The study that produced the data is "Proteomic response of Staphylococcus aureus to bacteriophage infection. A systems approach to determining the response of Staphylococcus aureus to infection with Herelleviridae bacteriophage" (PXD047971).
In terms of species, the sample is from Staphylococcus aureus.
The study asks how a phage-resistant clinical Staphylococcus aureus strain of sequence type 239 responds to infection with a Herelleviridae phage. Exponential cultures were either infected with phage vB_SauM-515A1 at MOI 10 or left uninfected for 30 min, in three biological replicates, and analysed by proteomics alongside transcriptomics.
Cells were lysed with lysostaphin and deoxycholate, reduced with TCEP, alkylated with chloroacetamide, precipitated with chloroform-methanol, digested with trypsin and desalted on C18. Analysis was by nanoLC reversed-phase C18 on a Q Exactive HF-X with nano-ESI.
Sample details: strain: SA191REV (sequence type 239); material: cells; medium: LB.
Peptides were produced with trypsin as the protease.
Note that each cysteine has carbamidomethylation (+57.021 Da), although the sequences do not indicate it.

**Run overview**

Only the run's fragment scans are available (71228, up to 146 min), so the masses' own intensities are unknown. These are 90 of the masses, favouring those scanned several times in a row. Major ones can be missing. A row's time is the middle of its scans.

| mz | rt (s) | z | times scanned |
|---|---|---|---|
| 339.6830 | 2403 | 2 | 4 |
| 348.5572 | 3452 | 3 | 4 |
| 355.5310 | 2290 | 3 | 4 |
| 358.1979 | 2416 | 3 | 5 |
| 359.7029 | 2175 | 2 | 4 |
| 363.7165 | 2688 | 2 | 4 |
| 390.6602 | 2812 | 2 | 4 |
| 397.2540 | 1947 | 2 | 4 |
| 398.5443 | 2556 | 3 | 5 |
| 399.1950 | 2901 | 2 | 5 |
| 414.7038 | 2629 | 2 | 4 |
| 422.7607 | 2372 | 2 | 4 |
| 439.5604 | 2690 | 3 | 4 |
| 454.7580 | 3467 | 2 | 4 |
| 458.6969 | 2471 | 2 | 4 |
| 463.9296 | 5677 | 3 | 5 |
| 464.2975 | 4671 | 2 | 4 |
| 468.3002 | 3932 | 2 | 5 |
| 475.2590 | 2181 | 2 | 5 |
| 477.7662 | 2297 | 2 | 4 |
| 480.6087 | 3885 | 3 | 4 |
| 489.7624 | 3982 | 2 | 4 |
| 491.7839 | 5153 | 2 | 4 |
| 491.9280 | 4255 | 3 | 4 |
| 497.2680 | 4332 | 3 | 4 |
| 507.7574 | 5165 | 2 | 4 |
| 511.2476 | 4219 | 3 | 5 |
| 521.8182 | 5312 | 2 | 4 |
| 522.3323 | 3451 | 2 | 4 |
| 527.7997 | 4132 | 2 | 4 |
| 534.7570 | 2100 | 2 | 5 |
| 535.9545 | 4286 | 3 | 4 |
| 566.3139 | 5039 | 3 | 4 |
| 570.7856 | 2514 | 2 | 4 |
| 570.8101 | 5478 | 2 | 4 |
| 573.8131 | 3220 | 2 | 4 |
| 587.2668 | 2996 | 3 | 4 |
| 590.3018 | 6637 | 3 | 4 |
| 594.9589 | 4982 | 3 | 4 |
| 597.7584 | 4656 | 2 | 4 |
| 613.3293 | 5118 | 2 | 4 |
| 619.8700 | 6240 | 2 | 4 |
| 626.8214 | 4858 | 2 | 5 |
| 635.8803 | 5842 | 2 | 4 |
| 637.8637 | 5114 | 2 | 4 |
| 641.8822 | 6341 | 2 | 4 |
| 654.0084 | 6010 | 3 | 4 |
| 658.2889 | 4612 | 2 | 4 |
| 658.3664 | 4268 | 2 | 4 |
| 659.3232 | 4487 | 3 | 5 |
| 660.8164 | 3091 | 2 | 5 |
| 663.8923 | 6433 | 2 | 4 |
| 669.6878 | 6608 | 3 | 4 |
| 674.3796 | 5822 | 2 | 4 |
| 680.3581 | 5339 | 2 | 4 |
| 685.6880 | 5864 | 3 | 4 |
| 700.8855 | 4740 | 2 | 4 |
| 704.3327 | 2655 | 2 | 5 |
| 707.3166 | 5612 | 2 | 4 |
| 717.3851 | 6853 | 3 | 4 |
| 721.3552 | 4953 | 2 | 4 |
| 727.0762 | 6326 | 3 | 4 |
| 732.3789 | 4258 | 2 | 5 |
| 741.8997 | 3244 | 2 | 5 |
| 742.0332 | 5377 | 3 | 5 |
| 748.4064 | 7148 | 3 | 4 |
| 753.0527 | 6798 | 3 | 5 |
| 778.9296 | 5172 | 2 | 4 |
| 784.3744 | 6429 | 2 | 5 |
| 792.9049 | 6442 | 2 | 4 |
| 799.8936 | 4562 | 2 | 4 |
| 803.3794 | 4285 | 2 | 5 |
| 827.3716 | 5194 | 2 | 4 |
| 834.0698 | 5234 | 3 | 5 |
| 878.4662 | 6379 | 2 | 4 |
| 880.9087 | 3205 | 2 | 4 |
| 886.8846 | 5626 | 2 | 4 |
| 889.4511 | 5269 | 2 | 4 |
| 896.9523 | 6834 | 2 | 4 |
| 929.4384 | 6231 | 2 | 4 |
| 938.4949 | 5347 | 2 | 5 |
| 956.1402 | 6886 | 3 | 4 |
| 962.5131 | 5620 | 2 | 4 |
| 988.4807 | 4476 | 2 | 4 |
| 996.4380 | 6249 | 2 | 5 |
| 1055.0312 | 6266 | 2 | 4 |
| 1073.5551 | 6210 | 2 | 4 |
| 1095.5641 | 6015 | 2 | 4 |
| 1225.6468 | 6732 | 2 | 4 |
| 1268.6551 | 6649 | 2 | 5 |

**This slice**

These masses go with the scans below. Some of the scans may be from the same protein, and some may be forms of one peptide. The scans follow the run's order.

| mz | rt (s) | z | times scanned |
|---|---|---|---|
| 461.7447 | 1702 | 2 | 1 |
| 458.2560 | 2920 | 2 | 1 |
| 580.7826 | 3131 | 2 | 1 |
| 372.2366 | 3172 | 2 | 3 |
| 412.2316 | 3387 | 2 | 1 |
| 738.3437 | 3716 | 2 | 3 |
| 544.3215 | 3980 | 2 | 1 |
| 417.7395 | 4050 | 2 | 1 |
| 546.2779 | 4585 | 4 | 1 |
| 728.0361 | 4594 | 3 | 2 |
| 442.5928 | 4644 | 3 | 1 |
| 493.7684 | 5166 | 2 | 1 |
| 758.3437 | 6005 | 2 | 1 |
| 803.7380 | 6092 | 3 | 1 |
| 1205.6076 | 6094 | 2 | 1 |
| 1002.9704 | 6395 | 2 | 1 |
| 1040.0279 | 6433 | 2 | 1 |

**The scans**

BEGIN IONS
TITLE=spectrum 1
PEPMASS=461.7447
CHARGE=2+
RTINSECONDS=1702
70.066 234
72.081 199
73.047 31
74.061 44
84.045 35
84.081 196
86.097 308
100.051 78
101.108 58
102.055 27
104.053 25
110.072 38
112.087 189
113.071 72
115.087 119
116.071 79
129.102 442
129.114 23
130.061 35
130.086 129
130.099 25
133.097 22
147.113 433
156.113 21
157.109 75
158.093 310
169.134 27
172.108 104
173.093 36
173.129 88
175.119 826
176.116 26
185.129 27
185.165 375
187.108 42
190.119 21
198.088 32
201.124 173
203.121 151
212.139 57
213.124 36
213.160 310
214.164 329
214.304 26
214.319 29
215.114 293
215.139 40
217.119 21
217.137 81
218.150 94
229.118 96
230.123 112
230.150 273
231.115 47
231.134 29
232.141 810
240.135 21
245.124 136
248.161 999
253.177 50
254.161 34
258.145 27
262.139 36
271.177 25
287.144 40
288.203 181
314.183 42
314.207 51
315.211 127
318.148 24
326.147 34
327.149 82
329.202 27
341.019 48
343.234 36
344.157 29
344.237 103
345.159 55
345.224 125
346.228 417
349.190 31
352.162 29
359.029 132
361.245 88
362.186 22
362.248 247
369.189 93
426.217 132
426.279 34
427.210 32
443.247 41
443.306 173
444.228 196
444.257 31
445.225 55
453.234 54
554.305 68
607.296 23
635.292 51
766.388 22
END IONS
Candidate: RPDHEIR
Confidence: very strong
Peak annotations:
imm(P)	70.066
imm(E-H2O)	84.045
imm(L/I)	86.097
imm(E)	102.055
imm(H)	110.072
imm(R-NH3)	112.087
a1	129.114
y1-H2O	157.109
y1-NH3	158.093
y1	175.119
b2	254.161
y2-NH3	271.177
y2	288.203
b5²⁺	318.148
b3-NH3	352.162
b3	369.189
parent-NH3²⁺	453.234
y4	554.305
a5	607.296
b5	635.292
y6	766.388

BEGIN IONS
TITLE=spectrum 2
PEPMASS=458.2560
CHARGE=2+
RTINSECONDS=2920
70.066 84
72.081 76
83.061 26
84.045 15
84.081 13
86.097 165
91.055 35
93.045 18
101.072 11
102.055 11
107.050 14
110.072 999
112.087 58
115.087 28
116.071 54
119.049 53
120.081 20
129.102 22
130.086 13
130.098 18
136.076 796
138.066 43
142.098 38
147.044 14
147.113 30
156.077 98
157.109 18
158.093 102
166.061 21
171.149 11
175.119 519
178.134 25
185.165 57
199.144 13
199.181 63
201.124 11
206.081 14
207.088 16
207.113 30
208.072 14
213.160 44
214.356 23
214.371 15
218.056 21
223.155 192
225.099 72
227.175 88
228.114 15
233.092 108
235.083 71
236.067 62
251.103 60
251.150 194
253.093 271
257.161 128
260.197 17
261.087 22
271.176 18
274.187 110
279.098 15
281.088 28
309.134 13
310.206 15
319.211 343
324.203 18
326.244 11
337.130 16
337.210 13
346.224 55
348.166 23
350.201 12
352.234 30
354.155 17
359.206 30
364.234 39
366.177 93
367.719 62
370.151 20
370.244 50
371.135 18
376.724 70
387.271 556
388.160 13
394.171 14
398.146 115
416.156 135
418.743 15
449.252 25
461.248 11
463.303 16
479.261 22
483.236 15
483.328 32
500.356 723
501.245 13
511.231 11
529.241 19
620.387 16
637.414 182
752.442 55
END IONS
Candidate: YDHLLVR
Confidence: very strong
Peak annotations:
imm(V)	72.081
imm(L/I)	86.097
imm(H)	110.072
imm(R-NH3)	112.087
imm(Y)	136.076
y1-H2O	157.109
y1-NH3	158.093
y1	175.119
int LV-CO	185.165
int LL-CO	199.181
int LV	213.160
int HL-CO	223.155
int DH-CO	225.099
int LL	227.175
a2	251.103
int HL	251.150
int DH	253.093
y2-NH3	257.161
b2-H2O	261.087
y2	274.187
b2	279.098
y5²⁺	319.211
int LLV	326.244
int HLL	364.234
int DHL	366.177
y6-H2O²⁺	367.719
y3-NH3	370.244
y6²⁺	376.724
y3	387.271
a3	388.160
b3-H2O	398.146
b3	416.156
parent-H2O²⁺	449.252
int HLLV	463.303
int DHLL	479.261
y4-NH3	483.328
y4	500.356
a4	501.245
b4-H2O	511.231
b4	529.241
y5-NH3	620.387
y5	637.414
y6	752.442

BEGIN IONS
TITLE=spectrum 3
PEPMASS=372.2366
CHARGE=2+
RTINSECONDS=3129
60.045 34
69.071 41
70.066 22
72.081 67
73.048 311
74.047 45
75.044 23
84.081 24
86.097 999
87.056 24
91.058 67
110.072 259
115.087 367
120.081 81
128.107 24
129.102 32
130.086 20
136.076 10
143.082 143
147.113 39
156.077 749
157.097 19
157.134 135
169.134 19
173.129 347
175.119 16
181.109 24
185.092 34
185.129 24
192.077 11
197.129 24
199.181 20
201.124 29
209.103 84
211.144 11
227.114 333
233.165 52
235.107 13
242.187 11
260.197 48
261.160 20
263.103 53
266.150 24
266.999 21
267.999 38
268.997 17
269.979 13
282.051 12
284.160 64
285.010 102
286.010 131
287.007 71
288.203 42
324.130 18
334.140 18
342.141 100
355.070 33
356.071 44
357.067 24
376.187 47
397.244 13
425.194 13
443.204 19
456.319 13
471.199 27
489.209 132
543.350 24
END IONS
Candidate: SISPVLK
Confidence: very weak
Peak annotations:
a1	60.045
imm(P)	70.066
imm(V)	72.081
imm(K-NH3)	84.081
imm(L/I)	86.097
y1-H2O	129.102
y1-NH3	130.086
y1	147.113
a2	173.129
b2	201.124
y2-H2O	242.187
y2	260.197
int SPV-H2O	266.150
int SPV	284.160
int ISPV	397.244
y4	456.319
y5	543.350

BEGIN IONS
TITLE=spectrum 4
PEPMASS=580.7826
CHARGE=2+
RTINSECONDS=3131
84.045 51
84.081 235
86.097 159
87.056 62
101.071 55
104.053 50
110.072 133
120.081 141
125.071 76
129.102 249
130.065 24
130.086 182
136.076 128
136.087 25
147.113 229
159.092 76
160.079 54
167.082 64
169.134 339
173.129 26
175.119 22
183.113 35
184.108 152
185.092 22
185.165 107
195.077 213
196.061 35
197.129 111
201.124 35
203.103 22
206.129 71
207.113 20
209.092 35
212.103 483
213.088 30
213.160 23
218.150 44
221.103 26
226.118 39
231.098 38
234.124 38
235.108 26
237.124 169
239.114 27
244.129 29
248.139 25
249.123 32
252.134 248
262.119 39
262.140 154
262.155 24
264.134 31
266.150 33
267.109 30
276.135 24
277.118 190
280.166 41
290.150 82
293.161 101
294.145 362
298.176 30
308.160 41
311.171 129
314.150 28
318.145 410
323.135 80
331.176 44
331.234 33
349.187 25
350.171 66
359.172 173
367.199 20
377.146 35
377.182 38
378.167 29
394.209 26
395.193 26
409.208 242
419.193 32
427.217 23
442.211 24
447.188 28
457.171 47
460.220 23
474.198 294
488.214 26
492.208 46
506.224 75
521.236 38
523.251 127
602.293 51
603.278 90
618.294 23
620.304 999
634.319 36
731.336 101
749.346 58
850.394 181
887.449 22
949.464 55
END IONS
Candidate: NPVTEPNFDK
Confidence: very strong
Peak annotations:
imm(E-H2O)	84.045
imm(K-NH3)	84.081
a1	87.056
imm(F)	120.081
y1-H2O	129.102
y1-NH3	130.086
y1	147.113
int PV-CO	169.134
int VT-CO	173.129
int VT-H2O	183.113
a2	184.108
b2-NH3	195.077
int PV	197.129
int VT	201.124
int TE-CO	203.103
b2	212.103
int TE-H2O	213.088
int TE	231.098
int NF-CO	234.124
y2-H2O	244.129
int NF	262.119
y2	262.140
int PVT-H2O	280.166
b3-H2O	293.161
b3-NH3	294.145
int PVT	298.176
b3	311.171
int PNF	359.172
int NFD	377.146
b4-H2O	394.209
b4-NH3	395.193
y3	409.208
int PVTE	427.217
int PNFD	474.198
int EPNF	488.214
y4-NH3	506.224
y4	523.251
y5-H2O	602.293
y5-NH3	603.278
y5	620.304
y6-H2O	731.336
y6	749.346
y7	850.394
y8	949.464

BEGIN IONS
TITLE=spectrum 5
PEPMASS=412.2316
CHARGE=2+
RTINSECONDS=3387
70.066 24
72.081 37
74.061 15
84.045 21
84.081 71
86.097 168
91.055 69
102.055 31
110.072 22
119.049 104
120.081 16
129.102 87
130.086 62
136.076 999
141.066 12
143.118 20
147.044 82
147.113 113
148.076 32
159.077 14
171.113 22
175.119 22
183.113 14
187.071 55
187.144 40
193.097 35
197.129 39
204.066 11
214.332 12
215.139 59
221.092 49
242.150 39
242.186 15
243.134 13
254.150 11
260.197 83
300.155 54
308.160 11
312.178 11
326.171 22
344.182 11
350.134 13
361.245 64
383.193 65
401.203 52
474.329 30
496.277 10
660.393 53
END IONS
Candidate: YGELTLK
Confidence: very strong
Peak annotations:
imm(T)	74.061
imm(E-H2O)	84.045
imm(K-NH3)	84.081
imm(L/I)	86.097
imm(E)	102.055
y1-H2O	129.102
y1-NH3	130.086
imm(Y)	136.076
y1	147.113
int GE-CO	159.077
int GE	187.071
int LT-CO	187.144
a2	193.097
int LT-H2O	197.129
int LT	215.139
b2	221.092
y2-H2O	242.186
int EL	243.134
y2	260.197
int GEL	300.155
int ELT-H2O	326.171
int ELT	344.182
b3	350.134
y3	361.245
int GELT	401.203
y4	474.329
y6	660.393

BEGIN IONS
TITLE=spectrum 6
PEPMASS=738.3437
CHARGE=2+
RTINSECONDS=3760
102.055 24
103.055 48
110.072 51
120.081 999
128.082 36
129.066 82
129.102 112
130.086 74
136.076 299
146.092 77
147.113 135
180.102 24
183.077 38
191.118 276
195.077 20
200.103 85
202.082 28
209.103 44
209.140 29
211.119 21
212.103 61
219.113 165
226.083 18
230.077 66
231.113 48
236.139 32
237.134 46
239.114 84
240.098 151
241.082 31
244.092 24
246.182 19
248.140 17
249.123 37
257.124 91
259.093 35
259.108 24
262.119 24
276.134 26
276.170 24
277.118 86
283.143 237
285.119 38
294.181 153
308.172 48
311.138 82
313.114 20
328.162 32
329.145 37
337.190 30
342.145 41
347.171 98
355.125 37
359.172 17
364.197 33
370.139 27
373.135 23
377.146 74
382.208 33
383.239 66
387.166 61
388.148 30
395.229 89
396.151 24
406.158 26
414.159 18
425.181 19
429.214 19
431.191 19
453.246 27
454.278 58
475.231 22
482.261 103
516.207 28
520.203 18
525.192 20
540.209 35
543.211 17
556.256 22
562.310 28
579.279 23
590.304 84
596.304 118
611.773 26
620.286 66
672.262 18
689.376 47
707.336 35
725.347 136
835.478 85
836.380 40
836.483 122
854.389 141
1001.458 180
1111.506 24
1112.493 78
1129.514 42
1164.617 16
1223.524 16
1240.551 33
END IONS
Candidate: FAQQFEENSTFK
Confidence: very strong
Peak annotations:
imm(E)	102.055
imm(F)	120.081
y1-H2O	129.102
y1-NH3	130.086
y1	147.113
a2	191.118
int AQ	200.103
int NS	202.082
b2	219.113
int EN-H2O	226.083
int TF-H2O	231.113
int EE-H2O	241.082
int EN	244.092
int QF-CO	248.140
int TF	249.123
int QQ	257.124
int EE	259.093
int FE-H2O	259.108
int QF	276.134
y2-H2O	276.170
int FE	277.118
y2	294.181
int AQQ	328.162
b3	347.171
int EEN-H2O	355.125
int EEN	373.135
int FEE-H2O	388.148
y3	395.229
int FEE	406.158
b4	475.231
y4	482.261
int FEEN	520.203
y9-H2O²⁺	556.256
y5-NH3	579.279
y5	596.304
y10-H2O²⁺	620.286
y6-H2O	707.336
y6	725.347
y7-H2O	836.380
y7	854.389
y8	1001.458
y9-H2O	1111.506
y9-NH3	1112.493
y9	1129.514
y10-NH3	1240.551
Likely also present: YFNDVPNAVAHVK (2+, m/z 737.38): y2 246.182, b2 311.138, y3 383.239, b3 425.181, y4 454.278, b4 540.209, y8 835.478

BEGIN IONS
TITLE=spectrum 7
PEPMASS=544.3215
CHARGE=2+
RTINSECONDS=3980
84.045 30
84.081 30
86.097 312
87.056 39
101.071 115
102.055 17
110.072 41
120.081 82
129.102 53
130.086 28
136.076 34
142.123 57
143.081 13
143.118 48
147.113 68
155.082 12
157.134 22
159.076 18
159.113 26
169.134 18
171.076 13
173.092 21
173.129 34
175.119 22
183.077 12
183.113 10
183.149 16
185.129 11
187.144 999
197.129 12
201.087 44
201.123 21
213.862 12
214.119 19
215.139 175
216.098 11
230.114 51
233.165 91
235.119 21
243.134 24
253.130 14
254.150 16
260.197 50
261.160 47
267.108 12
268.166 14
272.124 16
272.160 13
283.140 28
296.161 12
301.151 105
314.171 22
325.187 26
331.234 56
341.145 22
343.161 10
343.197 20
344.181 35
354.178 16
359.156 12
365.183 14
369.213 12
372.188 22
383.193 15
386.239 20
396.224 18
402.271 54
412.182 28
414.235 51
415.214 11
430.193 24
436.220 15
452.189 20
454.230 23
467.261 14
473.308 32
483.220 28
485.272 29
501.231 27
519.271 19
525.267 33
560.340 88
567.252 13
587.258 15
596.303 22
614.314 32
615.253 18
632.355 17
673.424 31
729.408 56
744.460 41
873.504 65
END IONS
Candidate: TIEAISAAAIK
Confidence: very strong
Peak annotations:
imm(E-H2O)	84.045
imm(K-NH3)	84.081
imm(L/I)	86.097
imm(E)	102.055
y1-H2O	129.102
y1-NH3	130.086
int AA	143.081
y1	147.113
int AI-CO	157.134
int SA	159.076
int EA-CO	173.092
int IS-CO	173.129
int EA-H2O	183.077
int IS-H2O	183.113
int AI	185.129
a2	187.144
b2-H2O	197.129
int EA	201.087
int IS	201.123
int AAA	214.119
b2	215.139
int SAA	230.114
int IE	243.134
y2	260.197
y6-NH3²⁺	272.160
int IEA-H2O	296.161
int SAAA	301.151
int IEA	314.171
y3	331.234
int AISA	343.197
b3	344.181
y4	402.271
b4	415.214
y5	473.308
y6	560.340
y7	673.424
y8	744.460
y9	873.504

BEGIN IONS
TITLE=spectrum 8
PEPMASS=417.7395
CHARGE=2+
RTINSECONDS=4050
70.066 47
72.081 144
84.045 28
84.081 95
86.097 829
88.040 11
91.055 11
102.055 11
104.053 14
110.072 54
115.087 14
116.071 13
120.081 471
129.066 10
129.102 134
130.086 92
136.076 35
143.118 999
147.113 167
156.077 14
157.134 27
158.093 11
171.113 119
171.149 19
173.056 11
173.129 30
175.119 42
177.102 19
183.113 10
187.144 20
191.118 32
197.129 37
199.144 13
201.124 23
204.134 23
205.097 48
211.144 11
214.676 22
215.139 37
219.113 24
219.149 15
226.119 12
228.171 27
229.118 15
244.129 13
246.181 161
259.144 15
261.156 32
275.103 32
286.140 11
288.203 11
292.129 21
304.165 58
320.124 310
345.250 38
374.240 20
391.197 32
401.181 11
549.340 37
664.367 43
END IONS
Candidate: GLDGFVVK
Confidence: very strong
Peak annotations:
imm(V)	72.081
imm(K-NH3)	84.081
imm(L/I)	86.097
imm(D)	88.040
imm(F)	120.081
y1-H2O	129.102
y1-NH3	130.086
a2	143.118
y1	147.113
b2	171.113
int VV-CO	171.149
int DG	173.056
int GF-CO	177.102
int VV	199.144
int LD-CO	201.124
int GF	205.097
y2-H2O	228.171
int LD	229.118
y2	246.181
b3	286.140
int GFV	304.165
int DGF	320.124
y3	345.250
y5	549.340
y6	664.367

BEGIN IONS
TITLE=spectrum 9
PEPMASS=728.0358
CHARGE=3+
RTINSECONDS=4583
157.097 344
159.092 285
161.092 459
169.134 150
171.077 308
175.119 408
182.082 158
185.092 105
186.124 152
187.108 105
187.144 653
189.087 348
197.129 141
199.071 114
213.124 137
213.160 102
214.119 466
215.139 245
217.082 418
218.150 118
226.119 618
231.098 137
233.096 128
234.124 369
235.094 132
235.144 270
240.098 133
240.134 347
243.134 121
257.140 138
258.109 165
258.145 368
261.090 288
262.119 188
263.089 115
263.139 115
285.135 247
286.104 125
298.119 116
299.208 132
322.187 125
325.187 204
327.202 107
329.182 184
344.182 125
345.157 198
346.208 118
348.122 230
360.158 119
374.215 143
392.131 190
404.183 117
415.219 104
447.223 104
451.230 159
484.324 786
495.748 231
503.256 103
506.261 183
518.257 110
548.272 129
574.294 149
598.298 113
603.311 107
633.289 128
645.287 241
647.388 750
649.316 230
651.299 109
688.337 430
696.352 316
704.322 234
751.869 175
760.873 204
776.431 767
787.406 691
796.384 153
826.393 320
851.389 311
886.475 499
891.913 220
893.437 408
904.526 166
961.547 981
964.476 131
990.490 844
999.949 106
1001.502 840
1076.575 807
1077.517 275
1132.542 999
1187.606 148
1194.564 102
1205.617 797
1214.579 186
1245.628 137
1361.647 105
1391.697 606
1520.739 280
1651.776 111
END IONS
Candidate: GVTIEAIHFHSPPFTSDQAK
Confidence: very strong
Peak annotations:
b2	157.097
y2	218.150
b3-H2O	240.134
b3	258.145
y3-NH3	329.182
y3	346.208
y8²⁺	447.223
y9²⁺	495.748
y5	548.272
y6	649.316
y7	796.384
y8	893.437
y9	990.490
y10	1077.517
y11	1214.579
y12	1361.647

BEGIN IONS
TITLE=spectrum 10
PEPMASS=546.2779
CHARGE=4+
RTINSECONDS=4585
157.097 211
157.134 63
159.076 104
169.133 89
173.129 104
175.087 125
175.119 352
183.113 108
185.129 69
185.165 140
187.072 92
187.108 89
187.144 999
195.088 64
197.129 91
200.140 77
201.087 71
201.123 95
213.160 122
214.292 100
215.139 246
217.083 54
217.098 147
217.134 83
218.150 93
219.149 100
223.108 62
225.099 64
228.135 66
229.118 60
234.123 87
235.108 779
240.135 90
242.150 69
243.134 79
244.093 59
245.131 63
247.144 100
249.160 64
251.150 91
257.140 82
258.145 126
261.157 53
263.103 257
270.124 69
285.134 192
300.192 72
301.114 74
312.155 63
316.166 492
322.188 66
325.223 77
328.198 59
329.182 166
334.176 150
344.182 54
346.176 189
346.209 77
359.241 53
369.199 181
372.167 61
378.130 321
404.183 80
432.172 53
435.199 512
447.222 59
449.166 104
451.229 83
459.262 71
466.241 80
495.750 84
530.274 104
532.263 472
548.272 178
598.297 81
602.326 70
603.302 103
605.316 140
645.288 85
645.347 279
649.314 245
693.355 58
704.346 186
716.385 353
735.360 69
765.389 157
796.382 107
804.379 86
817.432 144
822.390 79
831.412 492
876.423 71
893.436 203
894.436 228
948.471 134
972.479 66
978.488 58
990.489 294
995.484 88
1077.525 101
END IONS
Same neutral mass as scan 9, in a different charge state and at about the same time. Shared peaks include scan 9's y5, y6, y7, y8, y8²⁺, y9, y9²⁺ and y10.
Candidate: GVTIEAIHFHSPPFTSDQAK
Confidence: very strong
Peak annotations:
b2	157.097
y2-H2O	200.140
y2-NH3	201.123
y2	218.150
b3-H2O	240.135
b3	258.145
y3-H2O	328.198
y3-NH3	329.182
y3	346.209
b10³⁺	369.199
y8²⁺	447.222
y9²⁺	495.750
y5	548.272
y6	649.314
y7	796.382
y8	893.436
y8 isotope	894.436
y9-H2O	972.479
y9	990.489
y10	1077.525

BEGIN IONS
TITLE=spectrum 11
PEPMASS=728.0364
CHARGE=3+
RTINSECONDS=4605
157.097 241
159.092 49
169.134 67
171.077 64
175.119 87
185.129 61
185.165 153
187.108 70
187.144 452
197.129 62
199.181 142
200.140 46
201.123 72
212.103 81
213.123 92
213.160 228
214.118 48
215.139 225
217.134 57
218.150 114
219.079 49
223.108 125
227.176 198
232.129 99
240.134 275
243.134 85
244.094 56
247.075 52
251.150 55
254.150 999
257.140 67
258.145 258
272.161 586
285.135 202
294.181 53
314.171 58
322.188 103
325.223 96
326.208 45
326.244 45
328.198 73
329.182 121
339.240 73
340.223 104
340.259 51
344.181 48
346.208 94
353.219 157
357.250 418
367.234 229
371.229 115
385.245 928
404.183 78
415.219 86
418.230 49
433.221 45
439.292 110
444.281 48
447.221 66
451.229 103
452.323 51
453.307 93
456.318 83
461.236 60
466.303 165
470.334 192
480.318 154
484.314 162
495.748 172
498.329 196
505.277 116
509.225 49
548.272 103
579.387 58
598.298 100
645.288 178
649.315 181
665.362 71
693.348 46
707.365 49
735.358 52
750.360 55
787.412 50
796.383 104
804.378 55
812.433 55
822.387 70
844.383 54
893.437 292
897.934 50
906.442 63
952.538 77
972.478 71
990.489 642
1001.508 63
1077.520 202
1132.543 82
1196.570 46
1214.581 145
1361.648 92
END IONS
Same precursor as scan 9 and at about the same time. The peaks in common include scan 9's y7, y8, y8²⁺, y9, y9²⁺, y10, y11 and y12.
Candidate: GVTIEAIHFHSPPFTSDQAK
Confidence: very strong
Peak annotations:
b2	157.097
y2-H2O	200.140
y2-NH3	201.123
y2	218.150
b3-H2O	240.134
b3	258.145
int IEA	314.171
int AIH	322.188
y3-H2O	328.198
y3-NH3	329.182
int TIE	344.181
y3	346.208
b4-H2O	353.219
b4	371.229
int TIEA	415.219
y8²⁺	447.221
int EAIH	451.229
y4	461.236
y9²⁺	495.748
int HFHS	509.225
y5	548.272
int PPFTSD	645.288
y6	649.315
y7	796.383
y8	893.437
y16-NH3²⁺	897.934
y16²⁺	906.442
y9-H2O	972.478
y9	990.489
y10	1077.520
y11-H2O	1196.570
y11	1214.581
y12	1361.648

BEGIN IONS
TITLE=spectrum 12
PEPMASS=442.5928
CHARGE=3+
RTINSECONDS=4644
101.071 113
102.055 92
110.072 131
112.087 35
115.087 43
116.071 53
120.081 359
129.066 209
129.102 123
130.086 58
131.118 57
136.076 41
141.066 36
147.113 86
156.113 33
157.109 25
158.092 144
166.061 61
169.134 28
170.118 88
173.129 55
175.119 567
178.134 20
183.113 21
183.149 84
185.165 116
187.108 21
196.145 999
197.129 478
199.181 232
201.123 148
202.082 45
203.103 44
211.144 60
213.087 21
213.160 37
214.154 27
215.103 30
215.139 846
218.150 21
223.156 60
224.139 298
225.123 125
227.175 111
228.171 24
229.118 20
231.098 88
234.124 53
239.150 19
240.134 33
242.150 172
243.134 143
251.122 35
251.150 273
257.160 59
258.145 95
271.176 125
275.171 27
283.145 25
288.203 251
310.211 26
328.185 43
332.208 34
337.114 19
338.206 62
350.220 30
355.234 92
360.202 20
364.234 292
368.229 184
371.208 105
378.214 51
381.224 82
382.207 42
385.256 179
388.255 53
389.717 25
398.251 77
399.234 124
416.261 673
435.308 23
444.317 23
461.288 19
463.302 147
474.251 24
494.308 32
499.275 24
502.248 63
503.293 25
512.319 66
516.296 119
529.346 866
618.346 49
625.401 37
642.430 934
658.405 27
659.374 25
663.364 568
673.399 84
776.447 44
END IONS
Candidate: LHIVPFTELQK at M+1
Confidence: strong
Peak annotations:
imm(Q)	101.071
imm(E)	102.055
imm(H)	110.072
imm(F)	120.081
y1-H2O	129.102
y1-NH3	130.086
y1	147.113
a2	223.156
b2	251.150
y2-H2O	257.160
y2-NH3	258.145
y2	275.171
b3	364.234
y3	388.255
a4	435.308
b4	463.302
y5	618.346

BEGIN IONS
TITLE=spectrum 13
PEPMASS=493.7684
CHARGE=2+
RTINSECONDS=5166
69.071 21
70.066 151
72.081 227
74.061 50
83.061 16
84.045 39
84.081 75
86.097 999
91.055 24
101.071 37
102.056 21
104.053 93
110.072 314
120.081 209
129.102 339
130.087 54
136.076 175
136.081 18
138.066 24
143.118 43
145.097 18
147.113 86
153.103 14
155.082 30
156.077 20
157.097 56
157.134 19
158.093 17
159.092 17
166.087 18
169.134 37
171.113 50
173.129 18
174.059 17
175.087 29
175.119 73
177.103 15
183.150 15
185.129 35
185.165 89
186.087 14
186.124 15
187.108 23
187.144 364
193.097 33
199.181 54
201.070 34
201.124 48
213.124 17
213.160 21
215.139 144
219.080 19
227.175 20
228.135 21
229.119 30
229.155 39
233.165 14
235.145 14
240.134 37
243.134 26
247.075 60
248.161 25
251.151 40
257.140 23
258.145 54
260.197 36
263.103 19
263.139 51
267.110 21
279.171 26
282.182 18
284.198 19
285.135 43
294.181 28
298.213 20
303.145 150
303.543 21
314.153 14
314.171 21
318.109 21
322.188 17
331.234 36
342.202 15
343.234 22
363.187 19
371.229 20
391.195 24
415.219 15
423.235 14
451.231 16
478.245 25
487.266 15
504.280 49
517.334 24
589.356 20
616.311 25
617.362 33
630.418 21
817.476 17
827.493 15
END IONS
Compared with scan 9, this peptide measures about 1195.56 Da lighter. The peaks in common include scan 9's b2 and b3. Moved by the same mass: scan 9's y12 to 166.087 (y1 here).
Candidate: GVTIEAIHF
Confidence: moderate
Peak annotations:
imm(V)	72.081
imm(T)	74.061
imm(E-H2O)	84.045
imm(L/I)	86.097
imm(E)	102.056
imm(H)	110.072
imm(F)	120.081
a2	129.102
b2	157.097
int AI-CO	157.134
y1	166.087
int VT-CO	173.129
int AI	185.129
int TI-CO	187.144
int VT	201.124
int TI	215.139
b3-H2O	240.134
int IE	243.134
int IH	251.151
b3	258.145
y2-H2O	285.135
y2	303.145
int IEA	314.171
int AIH	322.188
a4	343.234
b4	371.229
int TIEA	415.219
int EAIH	451.231
y4	487.266
y5	616.311

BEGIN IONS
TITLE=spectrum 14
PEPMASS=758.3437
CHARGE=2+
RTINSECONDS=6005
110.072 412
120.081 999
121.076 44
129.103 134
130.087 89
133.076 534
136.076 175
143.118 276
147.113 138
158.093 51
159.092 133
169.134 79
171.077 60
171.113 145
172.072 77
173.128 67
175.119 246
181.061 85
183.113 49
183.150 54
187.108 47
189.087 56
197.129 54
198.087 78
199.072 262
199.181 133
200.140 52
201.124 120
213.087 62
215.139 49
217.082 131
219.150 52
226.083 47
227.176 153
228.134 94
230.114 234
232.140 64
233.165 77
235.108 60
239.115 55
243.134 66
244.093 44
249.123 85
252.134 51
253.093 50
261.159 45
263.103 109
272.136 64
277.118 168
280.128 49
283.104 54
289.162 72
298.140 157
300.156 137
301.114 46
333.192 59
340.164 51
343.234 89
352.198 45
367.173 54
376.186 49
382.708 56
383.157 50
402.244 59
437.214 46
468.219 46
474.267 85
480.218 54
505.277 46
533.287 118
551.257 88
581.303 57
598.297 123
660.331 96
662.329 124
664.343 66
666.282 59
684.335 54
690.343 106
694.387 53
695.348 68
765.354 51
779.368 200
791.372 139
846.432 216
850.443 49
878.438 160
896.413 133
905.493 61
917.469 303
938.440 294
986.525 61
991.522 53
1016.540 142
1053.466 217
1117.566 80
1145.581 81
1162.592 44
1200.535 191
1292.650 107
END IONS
Candidate: ESVFDFEEMINR
Confidence: very strong
Peak annotations:
imm(F)	120.081
y1-NH3	158.093
y1	175.119
a2	189.087
b2-H2O	199.072
b2	217.082
y2-NH3	272.136
y2	289.162
b3-H2O	298.140
y3	402.244
y4	533.287
y5	662.329
y6	791.372
y7	938.440
y8	1053.466
y9	1200.535

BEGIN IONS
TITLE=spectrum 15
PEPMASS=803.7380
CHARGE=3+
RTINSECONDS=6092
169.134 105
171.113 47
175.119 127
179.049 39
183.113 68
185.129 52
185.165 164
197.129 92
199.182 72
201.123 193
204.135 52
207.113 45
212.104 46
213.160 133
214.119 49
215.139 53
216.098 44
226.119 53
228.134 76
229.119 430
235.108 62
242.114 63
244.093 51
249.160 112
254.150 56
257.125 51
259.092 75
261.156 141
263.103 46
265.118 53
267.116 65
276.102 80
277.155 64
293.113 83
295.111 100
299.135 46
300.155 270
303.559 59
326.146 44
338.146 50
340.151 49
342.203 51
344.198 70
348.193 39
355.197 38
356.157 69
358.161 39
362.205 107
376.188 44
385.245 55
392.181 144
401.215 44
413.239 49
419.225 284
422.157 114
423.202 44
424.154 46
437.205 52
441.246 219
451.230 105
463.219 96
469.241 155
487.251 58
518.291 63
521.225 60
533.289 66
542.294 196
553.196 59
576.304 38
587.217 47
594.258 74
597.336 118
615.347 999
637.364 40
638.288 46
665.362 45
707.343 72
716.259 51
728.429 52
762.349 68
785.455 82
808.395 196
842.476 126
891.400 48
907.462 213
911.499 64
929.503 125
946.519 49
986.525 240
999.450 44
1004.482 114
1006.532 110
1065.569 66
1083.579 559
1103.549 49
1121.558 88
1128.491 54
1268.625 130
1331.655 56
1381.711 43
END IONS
Candidate: LDAIYMYEEVVPGSGGLPVGTGGK
Confidence: very strong
Peak annotations:
int VP-CO	169.134
int GL	171.113
int AI	185.129
int VP	197.129
a2	201.123
y2	204.135
int GTG	216.098
int GGL	228.134
b2	229.119
int PGS	242.114
int IY-CO	249.160
int VPG	254.150
int EE	259.092
y3	261.156
int YE-CO	265.118
int YM-CO	267.116
int IY	277.155
int YE	293.113
int YM	295.111
int PGSG	299.135
b3	300.155
int EEV-H2O	340.151
int AIY	348.193
int PVGT	355.197
int PGSGG	356.157
int EEV	358.161
y4	362.205
a4	385.245
y5-H2O	401.215
b4	413.239
y5	419.225
int YEE	422.157
int MYE	424.154
int DAIY	463.219
int PGSGGL	469.241
y6	518.291
int YEEV	521.225
y13-H2O²⁺	533.289
y13²⁺	542.294
int MYEE	553.196
b5	576.304
int YMYE	587.217
y7-H2O	597.336
y7	615.347
b6	707.343
y8	728.429
y9	785.455
y10	842.476
y11-H2O	911.499
y11	929.503
y12	986.525
b8	999.450
y13-H2O	1065.569
y13	1083.579
b9	1128.491

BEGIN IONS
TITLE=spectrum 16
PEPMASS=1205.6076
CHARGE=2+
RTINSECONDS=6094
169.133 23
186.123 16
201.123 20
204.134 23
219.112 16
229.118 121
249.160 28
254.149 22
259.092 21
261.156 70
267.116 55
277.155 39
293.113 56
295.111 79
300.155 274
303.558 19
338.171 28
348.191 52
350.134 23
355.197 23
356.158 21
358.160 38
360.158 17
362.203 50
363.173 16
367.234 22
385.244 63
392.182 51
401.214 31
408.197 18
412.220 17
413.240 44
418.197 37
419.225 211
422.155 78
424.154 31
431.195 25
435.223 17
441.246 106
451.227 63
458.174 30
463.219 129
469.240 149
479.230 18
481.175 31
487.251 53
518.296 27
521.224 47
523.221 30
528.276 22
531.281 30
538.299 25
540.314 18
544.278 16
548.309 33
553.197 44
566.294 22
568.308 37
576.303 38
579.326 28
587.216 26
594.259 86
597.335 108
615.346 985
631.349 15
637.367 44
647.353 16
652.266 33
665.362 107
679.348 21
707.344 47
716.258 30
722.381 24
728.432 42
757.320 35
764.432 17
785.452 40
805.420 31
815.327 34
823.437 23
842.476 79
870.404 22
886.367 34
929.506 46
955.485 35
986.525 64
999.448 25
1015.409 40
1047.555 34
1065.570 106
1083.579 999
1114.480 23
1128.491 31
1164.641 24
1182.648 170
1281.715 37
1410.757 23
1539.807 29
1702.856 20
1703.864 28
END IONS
Candidate: LDAIYMYEEVVPGSGGLPVGTGGK at M+1
Confidence: very strong
Peak annotations:
y2-H2O	186.123
a2	201.123
y2	204.134
b2	229.118
int IY-CO	249.160
int VPG	254.149
int EE	259.092
y3	261.156
int YM-CO	267.116
int IY	277.155
int YE	293.113
int YM	295.111
b3	300.155
int AIY	348.191
int PVGT	355.197
int PGSGG	356.158
int EEV	358.160
y4	362.203
int GLPV	367.234
a4	385.244
y5-H2O	401.214
int IYM	408.197
int PVGTG	412.220
b4	413.240
y5	419.225
int YEE	422.155
int MYE	424.154
int YMY	458.174
int DAIY	463.219
int PGSGGL	469.240
int AIYM	479.230
y6	518.296
int YEEV	521.224
a5	548.309
int MYEE	553.197
b5	576.303
int YMYE	587.216
y7-H2O	597.335
y7	615.346
a6	679.348
b6	707.344
y8	728.432
y9	785.452
y10	842.476
b7	870.404
y11	929.506
y12	986.525
b8	999.448
y13-H2O	1065.570
y13	1083.579
b9	1128.491
y14-H2O	1164.641
y14	1182.648
y15	1281.715
y16	1410.757
y17	1539.807
y18	1702.856
y18 isotope	1703.864

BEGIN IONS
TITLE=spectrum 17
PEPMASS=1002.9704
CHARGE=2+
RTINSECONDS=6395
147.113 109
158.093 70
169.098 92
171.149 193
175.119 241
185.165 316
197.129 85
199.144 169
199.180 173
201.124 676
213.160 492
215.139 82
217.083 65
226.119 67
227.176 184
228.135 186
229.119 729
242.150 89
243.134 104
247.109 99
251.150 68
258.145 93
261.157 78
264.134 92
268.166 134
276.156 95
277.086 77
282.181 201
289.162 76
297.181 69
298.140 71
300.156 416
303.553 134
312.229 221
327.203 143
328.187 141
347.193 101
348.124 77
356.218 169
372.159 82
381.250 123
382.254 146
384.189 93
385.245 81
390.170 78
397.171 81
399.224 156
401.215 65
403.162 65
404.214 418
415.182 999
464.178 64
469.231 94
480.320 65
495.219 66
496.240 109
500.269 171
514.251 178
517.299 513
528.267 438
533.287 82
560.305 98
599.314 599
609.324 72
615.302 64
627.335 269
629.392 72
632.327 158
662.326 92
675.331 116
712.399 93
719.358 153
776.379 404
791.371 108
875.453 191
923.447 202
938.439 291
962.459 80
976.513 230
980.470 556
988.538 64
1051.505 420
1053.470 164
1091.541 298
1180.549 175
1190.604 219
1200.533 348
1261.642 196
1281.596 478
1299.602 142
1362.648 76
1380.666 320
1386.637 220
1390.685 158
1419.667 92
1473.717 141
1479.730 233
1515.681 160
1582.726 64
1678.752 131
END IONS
Against scan 14, the neutral mass is about 489.25 Da heavier. Recurring here: scan 14's y1, y2, y4, y5, y6, y7, y8 and y9.
Candidate: VVQYESVFDFEEMINR
Confidence: very strong
Peak annotations:
y1-NH3	158.093
a2	171.149
y1	175.119
b2	199.144
y2	289.162
b3	327.203
y4	533.287
y5	662.326
y6	791.371
y7	938.439
y8	1053.470
y9	1200.533
y10-H2O	1281.596
y10	1299.602
y11	1386.637
y12	1515.681
y13	1678.752

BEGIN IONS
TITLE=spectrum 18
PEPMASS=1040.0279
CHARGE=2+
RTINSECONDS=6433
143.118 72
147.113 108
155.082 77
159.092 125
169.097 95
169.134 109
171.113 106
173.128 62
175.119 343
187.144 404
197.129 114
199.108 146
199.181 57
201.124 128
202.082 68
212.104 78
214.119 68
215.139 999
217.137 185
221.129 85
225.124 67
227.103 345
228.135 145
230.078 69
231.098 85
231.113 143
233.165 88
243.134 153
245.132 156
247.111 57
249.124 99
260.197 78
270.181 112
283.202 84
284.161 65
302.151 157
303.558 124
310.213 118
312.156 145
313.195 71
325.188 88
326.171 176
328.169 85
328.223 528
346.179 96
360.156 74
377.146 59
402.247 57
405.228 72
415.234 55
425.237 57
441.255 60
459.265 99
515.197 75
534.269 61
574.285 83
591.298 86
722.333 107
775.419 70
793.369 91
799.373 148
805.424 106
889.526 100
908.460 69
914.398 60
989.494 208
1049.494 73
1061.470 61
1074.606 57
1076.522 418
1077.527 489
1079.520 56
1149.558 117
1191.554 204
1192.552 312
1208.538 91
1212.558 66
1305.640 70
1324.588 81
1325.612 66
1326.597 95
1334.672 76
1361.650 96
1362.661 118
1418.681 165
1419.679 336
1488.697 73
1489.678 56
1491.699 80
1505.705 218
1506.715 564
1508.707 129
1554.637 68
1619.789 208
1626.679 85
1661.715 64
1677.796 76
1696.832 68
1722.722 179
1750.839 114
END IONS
Candidate: TLLMLSGGIDSPVAGMEVMR at M+2
Confidence: very strong
Peak annotations:
y1	175.119
a2	187.144
b2-H2O	197.129
int SGG	202.082
b2	215.139
int GGI	228.135
int SPV	284.161
b3-H2O	310.213
int PVAG	325.188
b3	328.223
int MEV	360.156
y3	405.228
b4-H2O	441.255
b4	459.265
y4	534.269
y6	722.333
y7	793.369
y9	989.494
y10	1076.522
y10 isotope	1077.527
y11	1191.554
y11 isotope	1192.552
y13	1361.650
y13 isotope	1362.661
y14	1418.681
y14 isotope	1419.679
y15-NH3	1488.697
y15	1505.705
y15 isotope	1506.715

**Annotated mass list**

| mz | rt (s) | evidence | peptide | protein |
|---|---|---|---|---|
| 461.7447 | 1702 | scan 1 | RPDHEIR | thiI |
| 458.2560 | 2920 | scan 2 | YDHLLVR | thiI |
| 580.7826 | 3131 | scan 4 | NPVTEPNFDK | a variant or close relative of thiI |
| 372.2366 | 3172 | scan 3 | SISPVLK (only a guess) | thiI, if the peptide is right |
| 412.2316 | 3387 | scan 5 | YGELTLK | thiI |
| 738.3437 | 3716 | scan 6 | FAQQFEENSTFK | thiI |
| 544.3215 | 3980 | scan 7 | TIEAISAAAIK | a variant or close relative of thiI |
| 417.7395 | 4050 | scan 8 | GLDGFVVK | thiI |
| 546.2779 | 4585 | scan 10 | GVTIEAIHFHSPPFTSDQAK | thiI |
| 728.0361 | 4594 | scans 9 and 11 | GVTIEAIHFHSPPFTSDQAK | thiI |
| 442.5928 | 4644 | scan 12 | LHIVPFTELQK at M+1 | thiI |
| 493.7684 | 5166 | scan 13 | GVTIEAIHF (uncertain) | thiI, if the peptide is right |
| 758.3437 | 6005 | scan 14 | ESVFDFEEMINR | thiI |
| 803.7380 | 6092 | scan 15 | LDAIYMYEEVVPGSGGLPVGTGGK | thiI |
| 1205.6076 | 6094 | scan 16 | LDAIYMYEEVVPGSGGLPVGTGGK at M+1 | thiI |
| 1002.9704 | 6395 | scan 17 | VVQYESVFDFEEMINR | thiI |
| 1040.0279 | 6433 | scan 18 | TLLMLSGGIDSPVAGMEVMR at M+2 | thiI |

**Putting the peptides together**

- Scans 1, 2, 4, 5, 6, 7, 8, 9, 10, 11, 12, 14, 15, 16, 17 and 18: 13 peptides of Probable tRNA sulfurtransferase (thiI, Q931P5) or of its close relatives. Scans 3 and 13 may belong here too.